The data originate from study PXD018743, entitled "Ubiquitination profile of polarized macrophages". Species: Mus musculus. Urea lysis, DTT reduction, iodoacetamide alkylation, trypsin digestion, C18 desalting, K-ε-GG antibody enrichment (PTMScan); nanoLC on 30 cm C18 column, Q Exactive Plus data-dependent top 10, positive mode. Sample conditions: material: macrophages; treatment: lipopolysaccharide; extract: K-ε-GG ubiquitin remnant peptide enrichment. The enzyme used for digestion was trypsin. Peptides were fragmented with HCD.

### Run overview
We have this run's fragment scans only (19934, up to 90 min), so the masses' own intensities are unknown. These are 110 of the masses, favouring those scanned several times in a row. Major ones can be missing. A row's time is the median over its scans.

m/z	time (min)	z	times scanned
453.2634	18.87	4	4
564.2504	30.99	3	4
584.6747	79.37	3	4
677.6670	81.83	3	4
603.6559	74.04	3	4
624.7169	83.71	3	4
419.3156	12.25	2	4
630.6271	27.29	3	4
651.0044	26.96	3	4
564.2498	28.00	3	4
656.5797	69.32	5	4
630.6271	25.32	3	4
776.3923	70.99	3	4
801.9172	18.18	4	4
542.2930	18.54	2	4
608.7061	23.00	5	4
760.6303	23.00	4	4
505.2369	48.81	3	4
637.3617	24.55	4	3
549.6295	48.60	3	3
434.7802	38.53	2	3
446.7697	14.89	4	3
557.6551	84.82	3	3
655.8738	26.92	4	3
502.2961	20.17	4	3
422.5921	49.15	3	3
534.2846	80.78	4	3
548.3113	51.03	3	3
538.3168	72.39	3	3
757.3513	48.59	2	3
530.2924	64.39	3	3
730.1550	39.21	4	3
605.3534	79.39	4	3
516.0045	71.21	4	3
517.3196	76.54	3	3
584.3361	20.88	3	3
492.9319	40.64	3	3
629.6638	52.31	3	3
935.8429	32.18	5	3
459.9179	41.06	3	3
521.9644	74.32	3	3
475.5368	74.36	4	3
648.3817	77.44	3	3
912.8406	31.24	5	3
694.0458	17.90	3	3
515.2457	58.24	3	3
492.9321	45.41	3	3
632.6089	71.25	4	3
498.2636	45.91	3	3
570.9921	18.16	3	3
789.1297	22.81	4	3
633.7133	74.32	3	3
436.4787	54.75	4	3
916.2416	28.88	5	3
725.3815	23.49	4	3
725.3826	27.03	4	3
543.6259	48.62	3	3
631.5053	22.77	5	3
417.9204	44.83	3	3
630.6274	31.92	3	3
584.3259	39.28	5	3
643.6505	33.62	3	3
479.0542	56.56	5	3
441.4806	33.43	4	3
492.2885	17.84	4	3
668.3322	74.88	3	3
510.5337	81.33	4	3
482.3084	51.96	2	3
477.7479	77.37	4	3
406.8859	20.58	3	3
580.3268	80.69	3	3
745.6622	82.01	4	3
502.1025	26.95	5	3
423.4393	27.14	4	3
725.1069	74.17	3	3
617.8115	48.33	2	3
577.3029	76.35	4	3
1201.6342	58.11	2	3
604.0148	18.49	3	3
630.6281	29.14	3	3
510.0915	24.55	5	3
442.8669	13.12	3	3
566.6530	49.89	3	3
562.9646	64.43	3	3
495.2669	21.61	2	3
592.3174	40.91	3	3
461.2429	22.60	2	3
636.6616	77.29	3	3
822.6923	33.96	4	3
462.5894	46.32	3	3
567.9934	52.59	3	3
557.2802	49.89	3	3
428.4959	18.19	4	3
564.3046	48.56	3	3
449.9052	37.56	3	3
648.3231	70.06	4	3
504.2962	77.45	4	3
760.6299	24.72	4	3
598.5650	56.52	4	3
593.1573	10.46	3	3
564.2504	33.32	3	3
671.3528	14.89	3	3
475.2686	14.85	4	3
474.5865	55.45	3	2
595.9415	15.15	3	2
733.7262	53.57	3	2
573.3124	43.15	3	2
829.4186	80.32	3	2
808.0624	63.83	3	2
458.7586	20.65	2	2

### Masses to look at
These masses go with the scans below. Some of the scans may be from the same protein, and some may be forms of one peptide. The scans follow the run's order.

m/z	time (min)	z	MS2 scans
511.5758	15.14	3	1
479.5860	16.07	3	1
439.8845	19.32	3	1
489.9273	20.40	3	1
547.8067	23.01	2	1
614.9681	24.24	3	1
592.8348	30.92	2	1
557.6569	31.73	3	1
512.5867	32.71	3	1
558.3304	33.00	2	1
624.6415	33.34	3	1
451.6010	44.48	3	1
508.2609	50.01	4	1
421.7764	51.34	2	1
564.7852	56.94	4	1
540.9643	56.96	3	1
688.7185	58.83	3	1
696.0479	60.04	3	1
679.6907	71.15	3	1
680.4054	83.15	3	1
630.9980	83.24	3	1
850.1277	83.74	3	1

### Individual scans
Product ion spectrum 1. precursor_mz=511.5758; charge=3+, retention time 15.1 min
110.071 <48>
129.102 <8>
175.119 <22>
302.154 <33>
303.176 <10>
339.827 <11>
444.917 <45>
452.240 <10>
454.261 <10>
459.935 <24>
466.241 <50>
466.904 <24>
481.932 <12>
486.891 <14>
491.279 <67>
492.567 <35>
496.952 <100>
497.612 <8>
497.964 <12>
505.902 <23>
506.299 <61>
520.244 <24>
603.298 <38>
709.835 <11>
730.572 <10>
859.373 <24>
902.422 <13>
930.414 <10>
Peak identities: 175.119: y1 +R; 303.176: y2 +Q; 466.241: y3 +Y; 603.298: y4 +H; 302.154: y4^2; 859.373: b6; 930.414: b7 +A; 902.422: a7; 505.902: prec-NH3^3; 110.071: imm H
Assignment: K[GG]REC[Carbamidomethyl]GNAHYQR
Confidence in the match: very likely, 90%

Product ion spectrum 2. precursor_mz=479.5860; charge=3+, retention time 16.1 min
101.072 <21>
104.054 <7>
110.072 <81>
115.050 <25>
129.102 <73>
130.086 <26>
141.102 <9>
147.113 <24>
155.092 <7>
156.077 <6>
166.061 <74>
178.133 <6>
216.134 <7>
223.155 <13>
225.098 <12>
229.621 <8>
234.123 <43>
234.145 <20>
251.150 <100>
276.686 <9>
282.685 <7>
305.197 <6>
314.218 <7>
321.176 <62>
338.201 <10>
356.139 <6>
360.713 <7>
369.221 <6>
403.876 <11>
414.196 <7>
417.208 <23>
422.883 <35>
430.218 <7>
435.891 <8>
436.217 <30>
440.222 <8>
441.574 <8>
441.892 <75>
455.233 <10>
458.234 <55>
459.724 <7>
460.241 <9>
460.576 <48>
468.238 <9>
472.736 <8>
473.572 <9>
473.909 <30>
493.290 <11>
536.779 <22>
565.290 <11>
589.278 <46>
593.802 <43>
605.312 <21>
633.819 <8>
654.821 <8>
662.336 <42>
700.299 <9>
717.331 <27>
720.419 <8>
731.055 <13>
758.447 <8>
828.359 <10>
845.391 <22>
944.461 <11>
Peak identities: 147.113: y1 +K; 234.145: y2 +S; 321.176: y3 +S; 458.234: y4 +H; 229.621: y4^2; 589.278: y5 +M; 717.331: y6 +Q; 845.391: y7 +Q; 944.461: y8 +V; 472.736: y8^2; 593.802: y9^2 +K[GG]; 662.336: y10^2 +H; 441.892: y10^3; 251.150: b2 +IH; 493.290: b3 +K[GG]; 720.419: b5 +VQ; 360.713: b5^2; 129.102: y1-H2O; 130.086: y1-NH3; 216.134: y2-H2O; 440.222: y4-H2O; 700.299: y6-NH3; 828.359: y7-NH3; 414.196: y7-H2O^2; 223.155: a2; 473.909: prec-NH3^3; 225.098: int(HS); 356.139: int(MHS); 101.072: imm Q; 104.054: imm M; 110.072: imm H
Assignment: IHK[GG]VQQMHSSK
Confidence in the match: near certain, 99%

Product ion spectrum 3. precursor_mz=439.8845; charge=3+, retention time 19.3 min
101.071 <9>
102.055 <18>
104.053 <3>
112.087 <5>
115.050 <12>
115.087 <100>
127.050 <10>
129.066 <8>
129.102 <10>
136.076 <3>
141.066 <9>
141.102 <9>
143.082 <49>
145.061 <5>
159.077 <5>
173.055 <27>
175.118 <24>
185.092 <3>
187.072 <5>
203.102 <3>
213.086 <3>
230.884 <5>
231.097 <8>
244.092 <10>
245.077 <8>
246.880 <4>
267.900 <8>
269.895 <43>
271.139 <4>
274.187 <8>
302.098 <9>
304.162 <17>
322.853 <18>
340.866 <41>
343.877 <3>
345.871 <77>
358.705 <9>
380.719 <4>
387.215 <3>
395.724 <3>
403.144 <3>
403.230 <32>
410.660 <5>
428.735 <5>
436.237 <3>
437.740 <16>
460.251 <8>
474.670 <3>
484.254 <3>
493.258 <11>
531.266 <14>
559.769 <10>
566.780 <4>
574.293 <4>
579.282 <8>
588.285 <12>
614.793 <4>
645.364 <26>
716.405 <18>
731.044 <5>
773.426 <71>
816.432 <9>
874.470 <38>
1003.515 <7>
Peak identities: 175.118: y1 +R; 304.162: y2 +E; 403.230: y3 +V; 645.364: y4 +K[GG]; 716.405: y5 +A; 358.705: y5^2; 773.426: y6 +G; 387.215: y6^2; 874.470: y7 +T; 437.740: y7^2; 1003.515: y8 +E; 559.769: y9^2 +D; 588.285: y10^2 +G; 143.082: b2 +AA; 428.735: y7-H2O^2; 493.258: y8-H2O^2; 579.282: y10-H2O^2; 614.793: y11-H2O^2; 115.087: a2; 101.071: int(AG-CO); 129.066: int(AG); 141.066: int(TG-H2O); 145.061: int(GD-CO); 159.077: int(TG); 173.055: int(GD); 203.102: int(ET-CO); 213.086: int(ET-H2O); 231.097: int(ET); 244.092: int(AGD); 245.077: int(DE); 302.098: int(GDE); 403.144: int(GDET); 102.055: imm E; 112.087: imm R-NH3
Assignment: AAGDETGAK[GG]VER
Confidence in the match: near certain, 99%

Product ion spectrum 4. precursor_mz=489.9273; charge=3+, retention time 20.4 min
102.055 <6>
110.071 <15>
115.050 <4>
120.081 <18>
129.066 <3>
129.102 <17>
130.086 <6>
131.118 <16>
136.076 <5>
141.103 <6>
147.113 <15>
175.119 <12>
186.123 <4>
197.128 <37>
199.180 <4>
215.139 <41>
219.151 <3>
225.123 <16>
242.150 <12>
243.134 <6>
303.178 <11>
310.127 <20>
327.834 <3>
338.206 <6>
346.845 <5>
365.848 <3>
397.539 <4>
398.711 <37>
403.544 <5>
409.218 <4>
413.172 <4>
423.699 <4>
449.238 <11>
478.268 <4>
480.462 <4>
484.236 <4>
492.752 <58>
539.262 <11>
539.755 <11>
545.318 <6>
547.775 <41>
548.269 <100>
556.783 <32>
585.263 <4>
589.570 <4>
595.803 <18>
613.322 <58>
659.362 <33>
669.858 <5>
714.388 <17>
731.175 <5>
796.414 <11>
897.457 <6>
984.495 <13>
Peak identities: 175.119: y1 +R; 303.178: y2 +Q; 545.318: y3 +K[GG]; 659.362: y4 +N; 796.414: y5 +H; 398.711: y5^2; 897.457: y6 +T; 449.238: y6^2; 984.495: y7 +S; 492.752: y7^2; 556.783: y8^2 +Q; 613.322: y9^2 +L; 409.218: y9^3; 669.858: y10^2 +L; 243.134: b2 +EL; 484.236: y7-NH3^2; 547.775: y8-H2O^2; 548.269: y8-NH3^2; 225.123: b2-H2O; 338.206: b3-H2O; 102.055: a1; 215.139: a2; 242.150: int(LQ); 110.071: imm H
Assignment: ELLQSTHNK[GG]QR
Confidence in the match: near certain, 99%

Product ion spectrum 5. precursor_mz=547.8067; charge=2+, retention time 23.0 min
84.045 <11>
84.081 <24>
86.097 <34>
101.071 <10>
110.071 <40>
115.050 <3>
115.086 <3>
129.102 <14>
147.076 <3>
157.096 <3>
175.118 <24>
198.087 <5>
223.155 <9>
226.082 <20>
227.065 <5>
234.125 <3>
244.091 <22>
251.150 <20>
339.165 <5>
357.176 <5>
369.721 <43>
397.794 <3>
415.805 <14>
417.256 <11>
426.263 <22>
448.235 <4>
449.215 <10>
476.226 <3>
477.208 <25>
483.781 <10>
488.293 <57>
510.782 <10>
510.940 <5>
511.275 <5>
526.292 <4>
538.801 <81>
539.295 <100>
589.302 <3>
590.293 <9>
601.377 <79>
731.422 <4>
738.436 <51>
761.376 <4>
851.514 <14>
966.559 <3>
Peak identities: 175.118: y1 +R; 417.256: y2 +K[GG]; 488.293: y3 +A; 601.377: y4 +L; 738.436: y5 +H; 369.721: y5^2; 851.514: y6 +I; 426.263: y6^2; 483.781: y7^2 +D; 244.091: b2 +QD; 357.176: b3 +I; 226.082: b2-H2O; 227.065: b2-NH3; 339.165: b3-H2O; 476.226: b4-H2O; 477.208: b4-NH3; 590.293: b5-NH3; 101.071: a1; 538.801: prec-H2O^2; 539.295: prec-NH3^2; 223.155: int(IH-CO); 251.150: int(IH); 84.045: imm Q-NH3; 86.097: imm L/I; 110.071: imm H
Assignment: QDIHLAK[GG]R
Confidence in the match: near certain, 99%

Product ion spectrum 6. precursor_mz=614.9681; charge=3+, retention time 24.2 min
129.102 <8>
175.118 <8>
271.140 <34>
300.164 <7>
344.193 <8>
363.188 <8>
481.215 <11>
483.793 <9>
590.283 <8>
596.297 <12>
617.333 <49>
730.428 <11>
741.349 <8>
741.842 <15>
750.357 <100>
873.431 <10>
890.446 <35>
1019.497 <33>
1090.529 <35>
Peak identities: 175.118: y1 +R; 617.333: y5; 730.428: y6 +L; 890.446: y7 +C[Carbamidomethyl]; 1019.497: y8 +E; 1090.529: y9 +A; 750.357: y13^2; 344.193: b2 +TK[GG]; 300.164: y5-H2O^2; 873.431: y7-NH3; 741.349: y13-H2O^2; 741.842: y13-NH3^2
Assignment: TK[GG]SNAHAEC[Carbamidomethyl]LSQVQR
Confidence in the match: near certain, 99%

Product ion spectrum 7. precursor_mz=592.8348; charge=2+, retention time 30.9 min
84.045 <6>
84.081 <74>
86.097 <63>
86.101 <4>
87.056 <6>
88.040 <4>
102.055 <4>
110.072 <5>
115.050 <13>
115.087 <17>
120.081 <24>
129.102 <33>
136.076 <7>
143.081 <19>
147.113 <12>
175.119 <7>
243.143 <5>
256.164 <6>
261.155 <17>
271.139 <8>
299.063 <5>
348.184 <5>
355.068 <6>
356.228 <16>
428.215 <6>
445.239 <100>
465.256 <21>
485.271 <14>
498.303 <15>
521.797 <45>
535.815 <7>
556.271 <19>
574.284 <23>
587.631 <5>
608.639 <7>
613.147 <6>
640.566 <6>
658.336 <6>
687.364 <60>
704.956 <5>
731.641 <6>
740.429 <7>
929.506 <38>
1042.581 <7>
Peak identities: 147.113: y1 +K; 261.155: y2 +N; 348.184: y3 +S; 445.239: y4 +P; 574.284: y5 +E; 687.364: y6 +L; 929.506: y7 +K[GG]; 465.256: y7^2; 1042.581: y8 +L; 521.797: y8^2; 143.081: b2 +AA; 256.164: b3 +L; 498.303: b4 +K[GG]; 740.429: b6 +LE; 129.102: y1-H2O; 243.143: y2-H2O; 428.215: y4-NH3; 556.271: y5-H2O; 115.087: a2; 356.228: int(LK[GG]); 485.271: int(K[GG]LE); 84.045: imm E-H2O; 84.081: imm K-NH3; 86.097: imm L/I; 87.056: imm N; 102.055: imm E
Assignment: AALK[GG]LEPSNK
Confidence in the match: near certain, 99%

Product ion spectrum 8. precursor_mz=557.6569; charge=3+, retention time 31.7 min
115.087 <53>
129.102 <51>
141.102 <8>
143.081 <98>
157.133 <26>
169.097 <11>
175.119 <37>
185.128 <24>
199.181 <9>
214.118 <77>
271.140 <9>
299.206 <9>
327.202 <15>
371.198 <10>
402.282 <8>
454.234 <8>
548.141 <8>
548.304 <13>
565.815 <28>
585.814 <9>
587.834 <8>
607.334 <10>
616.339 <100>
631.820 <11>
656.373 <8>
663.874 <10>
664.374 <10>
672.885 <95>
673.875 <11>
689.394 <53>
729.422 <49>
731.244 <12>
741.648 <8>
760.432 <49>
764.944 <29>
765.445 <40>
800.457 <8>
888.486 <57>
Peak identities: 175.119: y1 +R; 402.282: y3 +VK; 689.394: y6 +GTE; 760.432: y7 +A; 888.486: y8 +Q; 565.815: y9^2 +K[GG]; 616.339: y10^2 +T; 672.885: y11^2 +L; 729.422: y12^2 +L; 764.944: y13^2 +A; 800.457: y14^2 +A; 143.081: b2 +AA; 214.118: b3 +A; 327.202: b4 +L; 607.334: y10-H2O^2; 663.874: y11-H2O^2; 664.374: y11-NH3^2; 115.087: a2; 299.206: a4; 157.133: int(AL-CO); 185.128: int(AL); 765.445: y13^2 M+1
Assignment: AAALLTK[GG]QAGTEVKR
Confidence in the match: near certain, 99%

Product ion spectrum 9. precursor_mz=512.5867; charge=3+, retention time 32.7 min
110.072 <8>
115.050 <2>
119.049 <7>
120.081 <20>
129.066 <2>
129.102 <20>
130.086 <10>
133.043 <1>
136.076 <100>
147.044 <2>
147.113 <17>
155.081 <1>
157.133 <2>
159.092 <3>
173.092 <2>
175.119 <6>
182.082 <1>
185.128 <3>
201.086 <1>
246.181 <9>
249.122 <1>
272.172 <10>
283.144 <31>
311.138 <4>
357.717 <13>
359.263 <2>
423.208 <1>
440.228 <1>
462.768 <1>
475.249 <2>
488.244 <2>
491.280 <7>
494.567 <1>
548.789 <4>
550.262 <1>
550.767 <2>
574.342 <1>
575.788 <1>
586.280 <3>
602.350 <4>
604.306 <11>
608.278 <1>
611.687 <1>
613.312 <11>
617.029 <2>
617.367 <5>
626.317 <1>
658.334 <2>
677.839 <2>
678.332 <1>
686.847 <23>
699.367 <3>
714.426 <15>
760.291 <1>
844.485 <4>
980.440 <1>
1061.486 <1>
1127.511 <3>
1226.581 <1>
Peak identities: 147.113: y1 +K; 246.181: y2 +V; 359.263: y3 +I; 602.350: y5 +NE; 844.485: y6 +K[GG]; 491.280: y7^2 +H; 548.789: y8^2 +D; 613.312: y9^2 +E; 686.847: y10^2 +F; 311.138: b2 +YF; 129.102: y1-H2O; 130.086: y1-NH3; 604.306: y9-H2O^2; 677.839: y10-H2O^2; 678.332: y10-NH3^2; 283.144: a2; 110.072: imm H; 120.081: imm F; 136.076: imm Y
Assignment: YFEDHK[GG]NEIVK
Confidence in the match: near certain, 99%

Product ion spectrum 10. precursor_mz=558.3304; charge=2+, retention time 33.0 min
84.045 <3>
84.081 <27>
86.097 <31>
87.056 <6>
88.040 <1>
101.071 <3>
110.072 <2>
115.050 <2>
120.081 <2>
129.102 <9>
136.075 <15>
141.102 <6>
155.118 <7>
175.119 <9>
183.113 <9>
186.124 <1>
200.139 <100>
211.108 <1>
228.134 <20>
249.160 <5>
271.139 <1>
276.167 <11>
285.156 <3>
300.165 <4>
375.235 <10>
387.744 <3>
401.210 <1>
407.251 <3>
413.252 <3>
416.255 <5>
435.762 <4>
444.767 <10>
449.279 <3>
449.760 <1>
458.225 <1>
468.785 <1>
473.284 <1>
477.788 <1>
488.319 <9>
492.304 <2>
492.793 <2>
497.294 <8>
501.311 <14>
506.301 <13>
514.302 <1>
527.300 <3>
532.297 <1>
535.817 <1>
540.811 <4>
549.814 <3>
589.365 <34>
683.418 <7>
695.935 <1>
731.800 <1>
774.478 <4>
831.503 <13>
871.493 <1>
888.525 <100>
Peak identities: 175.119: y1 +R; 276.167: y2 +T; 375.235: y3 +V; 488.319: y4 +L; 589.365: y5 +T; 831.503: y6 +K[GG]; 416.255: y6^2; 888.525: y7 +G; 444.767: y7^2; 501.311: y8^2 +I; 228.134: b2 +NI; 285.156: b3 +G; 407.251: y6-H2O^2; 871.493: y7-NH3; 435.762: y7-H2O^2; 492.304: y8-H2O^2; 492.793: y8-NH3^2; 211.108: b2-NH3; 87.056: a1; 200.139: a2; 549.814: prec-NH3^2; 300.165: int(GK[GG]); 413.252: int(IGK[GG]); 86.097: imm L/I
Assignment: NIGK[GG]TLVTR
Confidence in the match: near certain, 99%

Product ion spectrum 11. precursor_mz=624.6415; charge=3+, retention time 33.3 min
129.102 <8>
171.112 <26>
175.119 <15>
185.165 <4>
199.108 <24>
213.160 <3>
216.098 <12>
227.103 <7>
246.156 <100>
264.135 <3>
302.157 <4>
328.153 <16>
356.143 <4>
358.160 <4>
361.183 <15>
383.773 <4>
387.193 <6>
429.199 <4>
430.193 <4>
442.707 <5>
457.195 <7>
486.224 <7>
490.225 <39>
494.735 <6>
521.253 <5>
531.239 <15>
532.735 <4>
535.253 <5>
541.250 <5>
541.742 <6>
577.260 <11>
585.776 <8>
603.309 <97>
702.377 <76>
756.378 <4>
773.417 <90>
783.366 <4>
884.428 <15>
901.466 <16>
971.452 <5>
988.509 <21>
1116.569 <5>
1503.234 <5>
Peak identities: 175.119: y1 +R; 246.156: y2 +A; 361.183: y3 +D; 490.225: y4 +E; 603.309: y5 +I; 302.157: y5^2; 702.377: y6 +V; 773.417: y7 +A; 901.466: y8 +Q; 988.509: y9 +S; 1116.569: y10 +Q; 199.108: b2 +TP; 328.153: b3 +E; 457.195: b4 +E; 884.428: b7 +GK[GG]Q; 442.707: b7^2; 971.452: b8 +S; 486.224: b8^2; 585.776: b10^2 +QA; 756.378: b13^2 +VIE; 541.250: b9-H2O^2; 541.742: b9-NH3^2; 577.260: b10-NH3^2; 171.112: a2; 429.199: a4; 185.165: int(VI-CO); 213.160: int(VI); 216.098: int(QS); 227.103: int(PE); 356.143: int(PEE); 358.160: int(IED); 783.366: int(PEEGK[GG]Q)
Assignment: TPEEGK[GG]QSQAVIEDAR
Confidence in the match: near certain, 99%

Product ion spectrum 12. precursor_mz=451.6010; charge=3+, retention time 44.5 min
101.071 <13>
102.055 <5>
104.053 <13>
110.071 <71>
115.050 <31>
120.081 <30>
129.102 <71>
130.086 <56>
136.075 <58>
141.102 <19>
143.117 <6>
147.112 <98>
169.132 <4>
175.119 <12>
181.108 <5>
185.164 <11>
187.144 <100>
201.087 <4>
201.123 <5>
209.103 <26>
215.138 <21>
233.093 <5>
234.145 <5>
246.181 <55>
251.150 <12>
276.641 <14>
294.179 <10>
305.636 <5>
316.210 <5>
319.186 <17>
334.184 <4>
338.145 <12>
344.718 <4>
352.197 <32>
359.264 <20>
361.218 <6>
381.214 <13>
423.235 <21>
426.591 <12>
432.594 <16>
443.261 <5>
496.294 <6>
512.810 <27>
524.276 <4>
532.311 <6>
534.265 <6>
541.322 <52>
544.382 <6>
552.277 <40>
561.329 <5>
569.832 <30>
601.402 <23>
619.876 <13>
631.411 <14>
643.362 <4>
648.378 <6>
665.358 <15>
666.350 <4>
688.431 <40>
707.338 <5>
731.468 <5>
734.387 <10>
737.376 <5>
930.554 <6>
Peak identities: 147.112: y1 +K; 246.181: y2 +V; 359.264: y3 +L; 601.402: y4 +K[GG]; 688.431: y5 +S; 344.718: y5^2; 930.554: y7 +EL; 569.832: y9^2 +HA; 215.138: b2 +TI; 352.197: b3 +H; 423.235: b4 +A; 552.277: b5 +E; 276.641: b5^2; 665.358: b6 +L; 129.102: y1-H2O; 130.086: y1-NH3; 334.184: b3-H2O; 534.265: b5-H2O; 734.387: b7-H2O; 187.144: a2; 181.108: int(HA-CO); 201.087: int(AE); 201.123: int(LS); 209.103: int(HA); 251.150: int(IH); 338.145: int(HAE); 443.261: int(LSK[GG]); 102.055: imm E; 110.071: imm H
Assignment: TIHAELSK[GG]LVK
Confidence in the match: near certain, 99%

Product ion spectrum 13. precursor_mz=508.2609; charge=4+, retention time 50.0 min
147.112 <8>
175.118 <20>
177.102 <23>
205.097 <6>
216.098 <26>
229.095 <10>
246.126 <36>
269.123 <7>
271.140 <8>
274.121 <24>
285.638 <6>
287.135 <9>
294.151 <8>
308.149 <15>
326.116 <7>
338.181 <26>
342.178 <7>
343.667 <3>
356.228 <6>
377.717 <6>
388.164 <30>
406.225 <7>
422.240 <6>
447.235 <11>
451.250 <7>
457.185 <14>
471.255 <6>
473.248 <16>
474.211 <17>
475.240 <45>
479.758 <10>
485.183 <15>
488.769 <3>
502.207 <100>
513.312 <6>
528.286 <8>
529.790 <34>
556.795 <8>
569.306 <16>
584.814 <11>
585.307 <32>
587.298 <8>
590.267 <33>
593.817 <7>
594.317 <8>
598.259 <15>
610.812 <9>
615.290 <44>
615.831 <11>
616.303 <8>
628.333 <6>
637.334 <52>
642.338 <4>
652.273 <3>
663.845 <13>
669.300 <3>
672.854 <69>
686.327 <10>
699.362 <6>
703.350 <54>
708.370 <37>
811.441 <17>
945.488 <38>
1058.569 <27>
Peak identities: 175.118: y1 +R; 338.181: y2 +Y; 475.240: y3 +H; 590.267: y4 +D; 703.350: y5 +L; 945.488: y6 +K[GG]; 473.248: y6^2; 1058.569: y7 +L; 529.790: y7^2; 593.817: y8^2 +Q; 637.334: y9^2 +S; 672.854: y10^2 +A; 708.370: y11^2 +A; 274.121: b2 +C[Carbamidomethyl]L; 388.164: b3 +N; 502.207: b4 +N; 615.290: b5 +L; 686.327: b6 +A; 343.667: y5-NH3^2; 584.814: y8-H2O^2; 585.307: y8-NH3^2; 628.333: y9-H2O^2; 663.845: y10-H2O^2; 699.362: y11-H2O^2; 485.183: b4-NH3; 598.259: b5-NH3; 669.300: b6-NH3; 246.126: a2; 474.211: a4; 587.298: a5; 216.098: int(SQ); 269.123: int(ASQ-H2O); 287.135: int(ASQ); 342.178: int(LNN); 356.228: int(LK[GG]); 471.255: int(K[GG]LD); 594.317: y8^2 M+1
Assignment: C[Carbamidomethyl]LNNLAASQLK[GG]LDHYR
Confidence in the match: near certain, 99%

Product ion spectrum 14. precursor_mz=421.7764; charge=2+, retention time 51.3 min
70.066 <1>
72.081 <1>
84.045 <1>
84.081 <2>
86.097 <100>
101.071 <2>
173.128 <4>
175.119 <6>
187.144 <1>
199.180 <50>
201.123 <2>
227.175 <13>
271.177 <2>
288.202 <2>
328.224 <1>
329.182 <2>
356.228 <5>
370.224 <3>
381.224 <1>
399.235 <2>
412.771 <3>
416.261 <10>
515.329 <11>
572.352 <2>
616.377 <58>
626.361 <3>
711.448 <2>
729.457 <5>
Peak identities: 175.119: y1 +R; 288.202: y2 +L; 416.261: y3 +Q; 515.329: y4 +V; 616.377: y5 +T; 729.457: y6 +L; 227.175: b2 +LL; 328.224: b3 +T; 271.177: y2-NH3; 399.235: y3-NH3; 711.448: y6-H2O; 356.228: y6-H2O^2; 199.180: a2; 412.771: prec-H2O^2; 173.128: int(TV-CO); 201.123: int(TV); 329.182: int(TVQ); 72.081: imm V; 84.045: imm Q-NH3; 86.097: imm L/I; 101.071: imm Q
Assignment: LLTVQLR
Confidence in the match: very likely, 95%

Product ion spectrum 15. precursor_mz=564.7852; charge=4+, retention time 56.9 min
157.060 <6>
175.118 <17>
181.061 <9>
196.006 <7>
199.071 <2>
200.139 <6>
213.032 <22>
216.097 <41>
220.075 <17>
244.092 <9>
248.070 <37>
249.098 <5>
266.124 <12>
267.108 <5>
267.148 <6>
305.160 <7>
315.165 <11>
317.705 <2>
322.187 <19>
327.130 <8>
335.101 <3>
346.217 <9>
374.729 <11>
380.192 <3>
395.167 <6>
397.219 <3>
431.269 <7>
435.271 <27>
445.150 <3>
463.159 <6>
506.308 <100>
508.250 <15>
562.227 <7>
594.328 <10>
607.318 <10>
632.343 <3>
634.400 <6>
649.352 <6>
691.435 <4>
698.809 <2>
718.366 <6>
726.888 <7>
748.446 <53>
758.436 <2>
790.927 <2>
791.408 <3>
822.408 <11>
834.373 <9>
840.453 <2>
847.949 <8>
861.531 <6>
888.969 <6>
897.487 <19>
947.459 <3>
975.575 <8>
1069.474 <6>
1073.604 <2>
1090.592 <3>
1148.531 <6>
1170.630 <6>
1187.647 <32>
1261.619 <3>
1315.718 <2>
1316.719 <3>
Peak identities: 175.118: y1 +R; 322.187: y2 +F; 435.271: y3 +L; 506.308: y4 +A; 748.446: y5 +K[GG]; 374.729: y5^2; 861.531: y6 +I; 431.269: y6^2; 975.575: y7 +N; 1090.592: y8 +D; 1187.647: y9 +P; 594.328: y9^2; 1315.718: y10 +Q; 726.888: y11^2 +H; 791.408: y12^2 +E; 847.949: y13^2 +L; 897.487: y14^2 +V; 248.070: b2 +SC[Carbamidomethyl]; 335.101: b3 +S; 463.159: b4 +Q; 562.227: b5 +V; 1069.474: b9; 305.160: y2-NH3; 1170.630: y9-NH3; 649.352: y10-H2O^2; 718.366: y11-NH3^2; 888.969: y14-NH3^2; 445.150: b4-H2O; 220.075: a2; 216.097: int(SQ); 249.098: int(EH-H2O); 266.124: int(HQ); 267.108: int(EH); 315.165: int(SQV); 327.130: int(PDN); 380.192: int(LEH); 395.167: int(EHQ); 508.250: int(LEHQ); 1316.719: y10 M+1
Assignment: SC[Carbamidomethyl]SQVLEHQPDNIK[GG]ALFR
Confidence in the match: near certain, 99%

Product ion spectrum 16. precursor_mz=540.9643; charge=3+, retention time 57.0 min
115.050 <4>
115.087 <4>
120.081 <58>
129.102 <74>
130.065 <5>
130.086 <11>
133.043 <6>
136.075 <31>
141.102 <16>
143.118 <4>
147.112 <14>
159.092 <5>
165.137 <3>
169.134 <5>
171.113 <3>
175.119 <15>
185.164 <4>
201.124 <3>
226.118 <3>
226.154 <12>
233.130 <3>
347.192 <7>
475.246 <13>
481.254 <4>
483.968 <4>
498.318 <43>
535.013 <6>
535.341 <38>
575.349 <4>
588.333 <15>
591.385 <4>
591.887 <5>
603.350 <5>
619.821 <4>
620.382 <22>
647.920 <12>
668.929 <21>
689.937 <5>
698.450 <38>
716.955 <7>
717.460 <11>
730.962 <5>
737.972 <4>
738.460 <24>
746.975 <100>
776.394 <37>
Peak identities: 147.112: y1 +K; 347.192: y3 +AE; 475.246: y4 +Q; 588.333: y5 +L; 776.394: y7 +GM; 603.350: b5; 129.102: y1-H2O; 130.086: y1-NH3; 575.349: a5; 120.081: imm F
Assignment: KVDFLK[GG]GMLQAEK
Confidence in the match: likely, 80%
Runners-up: K[GG]VDFLKGMLQAEK, long shot, 15%
These differ only in where the modification sits.

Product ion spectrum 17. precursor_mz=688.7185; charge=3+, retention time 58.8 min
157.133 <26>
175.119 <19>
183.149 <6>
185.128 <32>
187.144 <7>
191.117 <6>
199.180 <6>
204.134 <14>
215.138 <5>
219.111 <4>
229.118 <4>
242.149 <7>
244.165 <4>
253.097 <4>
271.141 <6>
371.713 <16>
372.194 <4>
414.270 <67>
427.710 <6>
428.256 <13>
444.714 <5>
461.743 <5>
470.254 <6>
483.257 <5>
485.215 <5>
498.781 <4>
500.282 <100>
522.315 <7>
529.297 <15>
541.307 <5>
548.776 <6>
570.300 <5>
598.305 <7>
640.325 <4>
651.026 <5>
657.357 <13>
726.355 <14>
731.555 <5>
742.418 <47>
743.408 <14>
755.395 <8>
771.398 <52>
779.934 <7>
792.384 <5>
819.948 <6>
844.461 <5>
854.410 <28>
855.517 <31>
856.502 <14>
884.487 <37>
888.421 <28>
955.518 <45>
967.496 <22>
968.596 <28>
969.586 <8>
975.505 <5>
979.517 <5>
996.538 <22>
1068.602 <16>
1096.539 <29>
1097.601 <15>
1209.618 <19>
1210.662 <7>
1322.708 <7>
Peak identities: 175.119: y1 +R; 500.282: y4 +PVE; 742.418: y5 +K[GG]; 371.713: y5^2; 428.256: y6^2 +I; 968.596: y7 +L; 219.111: b2 +AF; 485.215: b4 +EH; 598.305: b5 +L; 726.355: b6 +Q; 854.410: b7 +Q; 427.710: b7^2; 967.496: b8 +L; 1096.539: b9 +E; 548.776: b9^2; 1209.618: b10 +L; 1322.708: b11 +I; 483.257: y4-NH3; 191.117: a2; 570.300: a5; 229.118: int(VE); 242.149: int(LQ)
Assignment: AFEHLQQLELIK[GG]PVER
Confidence in the match: very likely, 90%

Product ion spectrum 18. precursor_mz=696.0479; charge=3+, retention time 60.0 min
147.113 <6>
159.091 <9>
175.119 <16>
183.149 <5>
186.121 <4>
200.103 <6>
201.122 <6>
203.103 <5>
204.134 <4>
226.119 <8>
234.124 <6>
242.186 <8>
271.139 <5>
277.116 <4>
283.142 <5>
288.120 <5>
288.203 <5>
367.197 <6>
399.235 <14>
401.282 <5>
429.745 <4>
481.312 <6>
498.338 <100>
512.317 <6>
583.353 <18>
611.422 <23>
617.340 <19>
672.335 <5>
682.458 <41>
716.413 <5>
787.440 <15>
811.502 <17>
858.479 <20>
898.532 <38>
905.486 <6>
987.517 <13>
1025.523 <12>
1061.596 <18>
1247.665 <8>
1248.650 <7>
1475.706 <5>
Peak identities: 175.119: y1 +R; 288.203: y2 +L; 401.282: y3 +I; 498.338: y4 +P; 611.422: y5 +I; 682.458: y6 +A; 811.502: y7 +E; 898.532: y8 +S; 1061.596: y9 +Y; 1247.665: y11 +GE; 399.235: b3 +GK[GG]V; 512.317: b4 +L; 583.353: b5 +A; 1025.523: b9; 1475.706: b13; 481.312: y4-NH3; 283.142: b2-NH3; 200.103: int(AQ); 288.120: int(SEA)
Assignment: GK[GG]VLAQQGEYSEAIPILR
Confidence in the match: near certain, 99%

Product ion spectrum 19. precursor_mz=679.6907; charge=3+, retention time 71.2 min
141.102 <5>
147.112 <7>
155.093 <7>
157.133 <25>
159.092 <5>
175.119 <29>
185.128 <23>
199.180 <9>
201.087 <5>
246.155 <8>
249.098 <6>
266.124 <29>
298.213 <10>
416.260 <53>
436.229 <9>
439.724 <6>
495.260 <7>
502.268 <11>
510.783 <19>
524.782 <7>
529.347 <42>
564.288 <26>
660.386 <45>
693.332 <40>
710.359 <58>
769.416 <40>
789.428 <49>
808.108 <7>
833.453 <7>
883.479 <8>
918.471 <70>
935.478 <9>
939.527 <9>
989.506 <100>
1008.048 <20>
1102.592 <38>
Peak identities: 175.119: y1 +R; 246.155: y2 +A; 416.260: y4 +GL; 529.347: y5 +L; 660.386: y6 +M; 789.428: y7 +E; 918.471: y8 +E; 989.506: y9 +A; 495.260: y9^2; 1102.592: y10 +L; 266.124: b2 +HQ; 436.229: b4 +GL; 564.288: b5 +Q; 693.332: b6 +E; 935.478: b7 +K[GG]; 524.782: b8^2 +L; 249.098: b2-NH3; 157.133: int(LA-CO); 185.128: int(LA); 201.087: int(AE)
Assignment: HQGLQEK[GG]LAEEMLGLAR
Confidence in the match: near certain, 99%

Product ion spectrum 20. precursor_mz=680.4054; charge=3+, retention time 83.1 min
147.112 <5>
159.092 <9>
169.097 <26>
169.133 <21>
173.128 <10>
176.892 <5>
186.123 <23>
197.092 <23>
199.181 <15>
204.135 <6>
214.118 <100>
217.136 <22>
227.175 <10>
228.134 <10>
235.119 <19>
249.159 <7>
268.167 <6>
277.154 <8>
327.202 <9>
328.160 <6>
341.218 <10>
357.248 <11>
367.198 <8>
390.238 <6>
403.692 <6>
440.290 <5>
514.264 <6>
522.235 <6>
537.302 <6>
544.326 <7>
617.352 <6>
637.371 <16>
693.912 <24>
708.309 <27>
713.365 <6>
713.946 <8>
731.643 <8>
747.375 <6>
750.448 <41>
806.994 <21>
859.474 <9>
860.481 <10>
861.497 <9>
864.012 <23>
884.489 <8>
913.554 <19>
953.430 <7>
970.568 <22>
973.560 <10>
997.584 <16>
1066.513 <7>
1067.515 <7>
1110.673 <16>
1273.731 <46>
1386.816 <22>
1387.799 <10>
Peak identities: 147.112: y1 +K; 204.135: y2 +G; 367.198: y3 +Y; 514.264: y4 +F; 884.489: y7 +NKK; 997.584: y8 +L; 1110.673: y9 +L; 1273.731: y10 +Y; 637.371: y10^2; 1386.816: y11 +I; 693.912: y11^2; 750.448: y12^2 +L; 806.994: y13^2 +L; 864.012: y14^2 +N; 913.554: y15^2 +V; 970.568: y16^2 +N; 214.118: b2 +VN; 197.092: b2-NH3; 186.123: a2; 199.181: int(LL-CO); 227.175: int(LL); 228.134: int(NL); 249.159: int(IY-CO); 277.154: int(IY); 327.202: int(VNL); 328.160: int(NVN); 341.218: int(NLL); 390.238: int(LIY); 440.290: int(VNLL)
Assignment: VNVNLLIYLLNKKFYGK
Confidence in the match: near certain, 99%
Apparently also in the isolation window: HPASEWPFLIISDHFLK [z=3] - 235.119: b2; 522.235: b5; 544.326: y4; 708.309: b6; 859.474: y7

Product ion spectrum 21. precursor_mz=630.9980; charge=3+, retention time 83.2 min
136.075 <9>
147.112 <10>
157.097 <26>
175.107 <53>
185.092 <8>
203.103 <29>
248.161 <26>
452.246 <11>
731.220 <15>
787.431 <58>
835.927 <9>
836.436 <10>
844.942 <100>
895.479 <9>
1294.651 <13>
Peak identities: 147.112: y1 +K; 248.161: y2 +T; 452.246: y4 +GF; 787.431: y13^2; 844.942: y14^2 +D; 895.479: y15^2 +T; 203.103: b2 +TT; 835.927: y14-H2O^2; 836.436: y14-NH3^2; 185.092: b2-H2O; 175.107: a2; 157.097: int(VG); 136.075: imm Y
Assignment: TTDGYLLRLFC[Carbamidomethyl]VGFTK
Confidence in the match: very likely, 90%

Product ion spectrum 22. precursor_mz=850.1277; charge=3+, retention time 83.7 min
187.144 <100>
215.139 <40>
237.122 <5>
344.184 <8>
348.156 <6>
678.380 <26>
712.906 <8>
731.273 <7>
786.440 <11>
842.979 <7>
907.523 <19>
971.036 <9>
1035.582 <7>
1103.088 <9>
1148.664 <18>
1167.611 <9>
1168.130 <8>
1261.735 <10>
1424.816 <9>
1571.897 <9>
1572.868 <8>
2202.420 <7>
Peak identities: 678.380: y6; 907.523: y8 +TK; 1035.582: y9 +Q; 1148.664: y10 +L; 1261.735: y11 +L; 1424.816: y12 +Y; 712.906: y12^2; 1571.897: y13 +F; 786.440: y13^2; 842.979: y14^2 +L; 971.036: y16^2 +QQ; 1103.088: y18^2 +TY; 1167.611: y19^2 +E; 215.139: b2 +TL; 344.184: b3 +E; 187.144: a2; 348.156: int(PSY)
Assignment: TLETYQQLFYLLQTKPSYLAK
Confidence in the match: near certain, 99%

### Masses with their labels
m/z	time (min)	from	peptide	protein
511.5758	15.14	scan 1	K[GG]REC[Carbamidomethyl]GNAHYQR	Fkbp8
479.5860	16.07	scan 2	IHK[GG]VQQMHSSK	Ubxn4
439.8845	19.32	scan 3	AAGDETGAK[GG]VER	Rps3a
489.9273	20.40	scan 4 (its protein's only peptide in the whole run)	ELLQSTHNK[GG]QR	Dap3 (rests on one peptide)
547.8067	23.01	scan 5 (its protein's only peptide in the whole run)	QDIHLAK[GG]R	Sel1l (rests on one peptide)
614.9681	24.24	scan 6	TK[GG]SNAHAEC[Carbamidomethyl]LSQVQR	Orc4
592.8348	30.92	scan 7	AALK[GG]LEPSNK	Fkbp8
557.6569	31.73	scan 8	AAALLTK[GG]QAGTEVKR	Ubxn4
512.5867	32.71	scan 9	YFEDHK[GG]NEIVK	Iqgap2
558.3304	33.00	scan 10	NIGK[GG]TLVTR	Rps3a
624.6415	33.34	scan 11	TPEEGK[GG]QSQAVIEDAR	Iqgap2
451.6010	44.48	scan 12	TIHAELSK[GG]LVK	Fkbp8
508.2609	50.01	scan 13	C[Carbamidomethyl]LNNLAASQLK[GG]LDHYR	Fkbp8
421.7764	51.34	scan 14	LLTVQLR	Pycard
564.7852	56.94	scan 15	SC[Carbamidomethyl]SQVLEHQPDNIK[GG]ALFR	Fkbp8
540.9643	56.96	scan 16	KVDFLK[GG]GMLQAEK (site uncertain)	Use1
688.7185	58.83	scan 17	AFEHLQQLELIK[GG]PVER	Orc4
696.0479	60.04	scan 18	GK[GG]VLAQQGEYSEAIPILR	Fkbp8
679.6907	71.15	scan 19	HQGLQEK[GG]LAEEMLGLAR	Use1
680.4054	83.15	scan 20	VNVNLLIYLLNKKFYGK	Iqgap2
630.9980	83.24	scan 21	TTDGYLLRLFC[Carbamidomethyl]VGFTK	Rps3a
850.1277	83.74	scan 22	TLETYQQLFYLLQTKPSYLAK	Iqgap2

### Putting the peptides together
- Scans 1, 7, 12, 13, 15 and 18: 6 peptides of Peptidyl-prolyl cis-trans isomerase FKBP8 (Fkbp8, O35465). These scans cover residues 214-224, 264-279, 284-301 and 303-341 of its 402 residues.
- Scans 2 and 8: 2 peptides of UBX domain-containing protein 4 (Ubxn4, Q8VCH8). These scans cover residues 106-116 and 293-307 of its 506 residues.
- Scans 3, 10 and 21: 3 peptides of Small ribosomal subunit protein eS1 (Rps3a, P97351). These scans cover residues 43-51, 129-144 and 241-252 of its 264 residues.
- Scans 6 and 17: 2 peptides of Origin recognition complex subunit 4 (Orc4, O88708). These scans cover residues 6-20 and 372-387 of its 433 residues.
- Scans 9, 11, 20 and 22: 4 peptides of Ras GTPase-activating-like protein IQGAP2 (Iqgap2, Q3UQ44). These scans cover residues 746-756, 881-901, 1349-1364 and 1559-1575 of its 1575 residues.
- Scans 16 and 19: 2 peptides of Vesicle transport protein USE1 (Use1, Q9CQ56). These scans cover residues 75-87 and 176-192 of its 270 residues.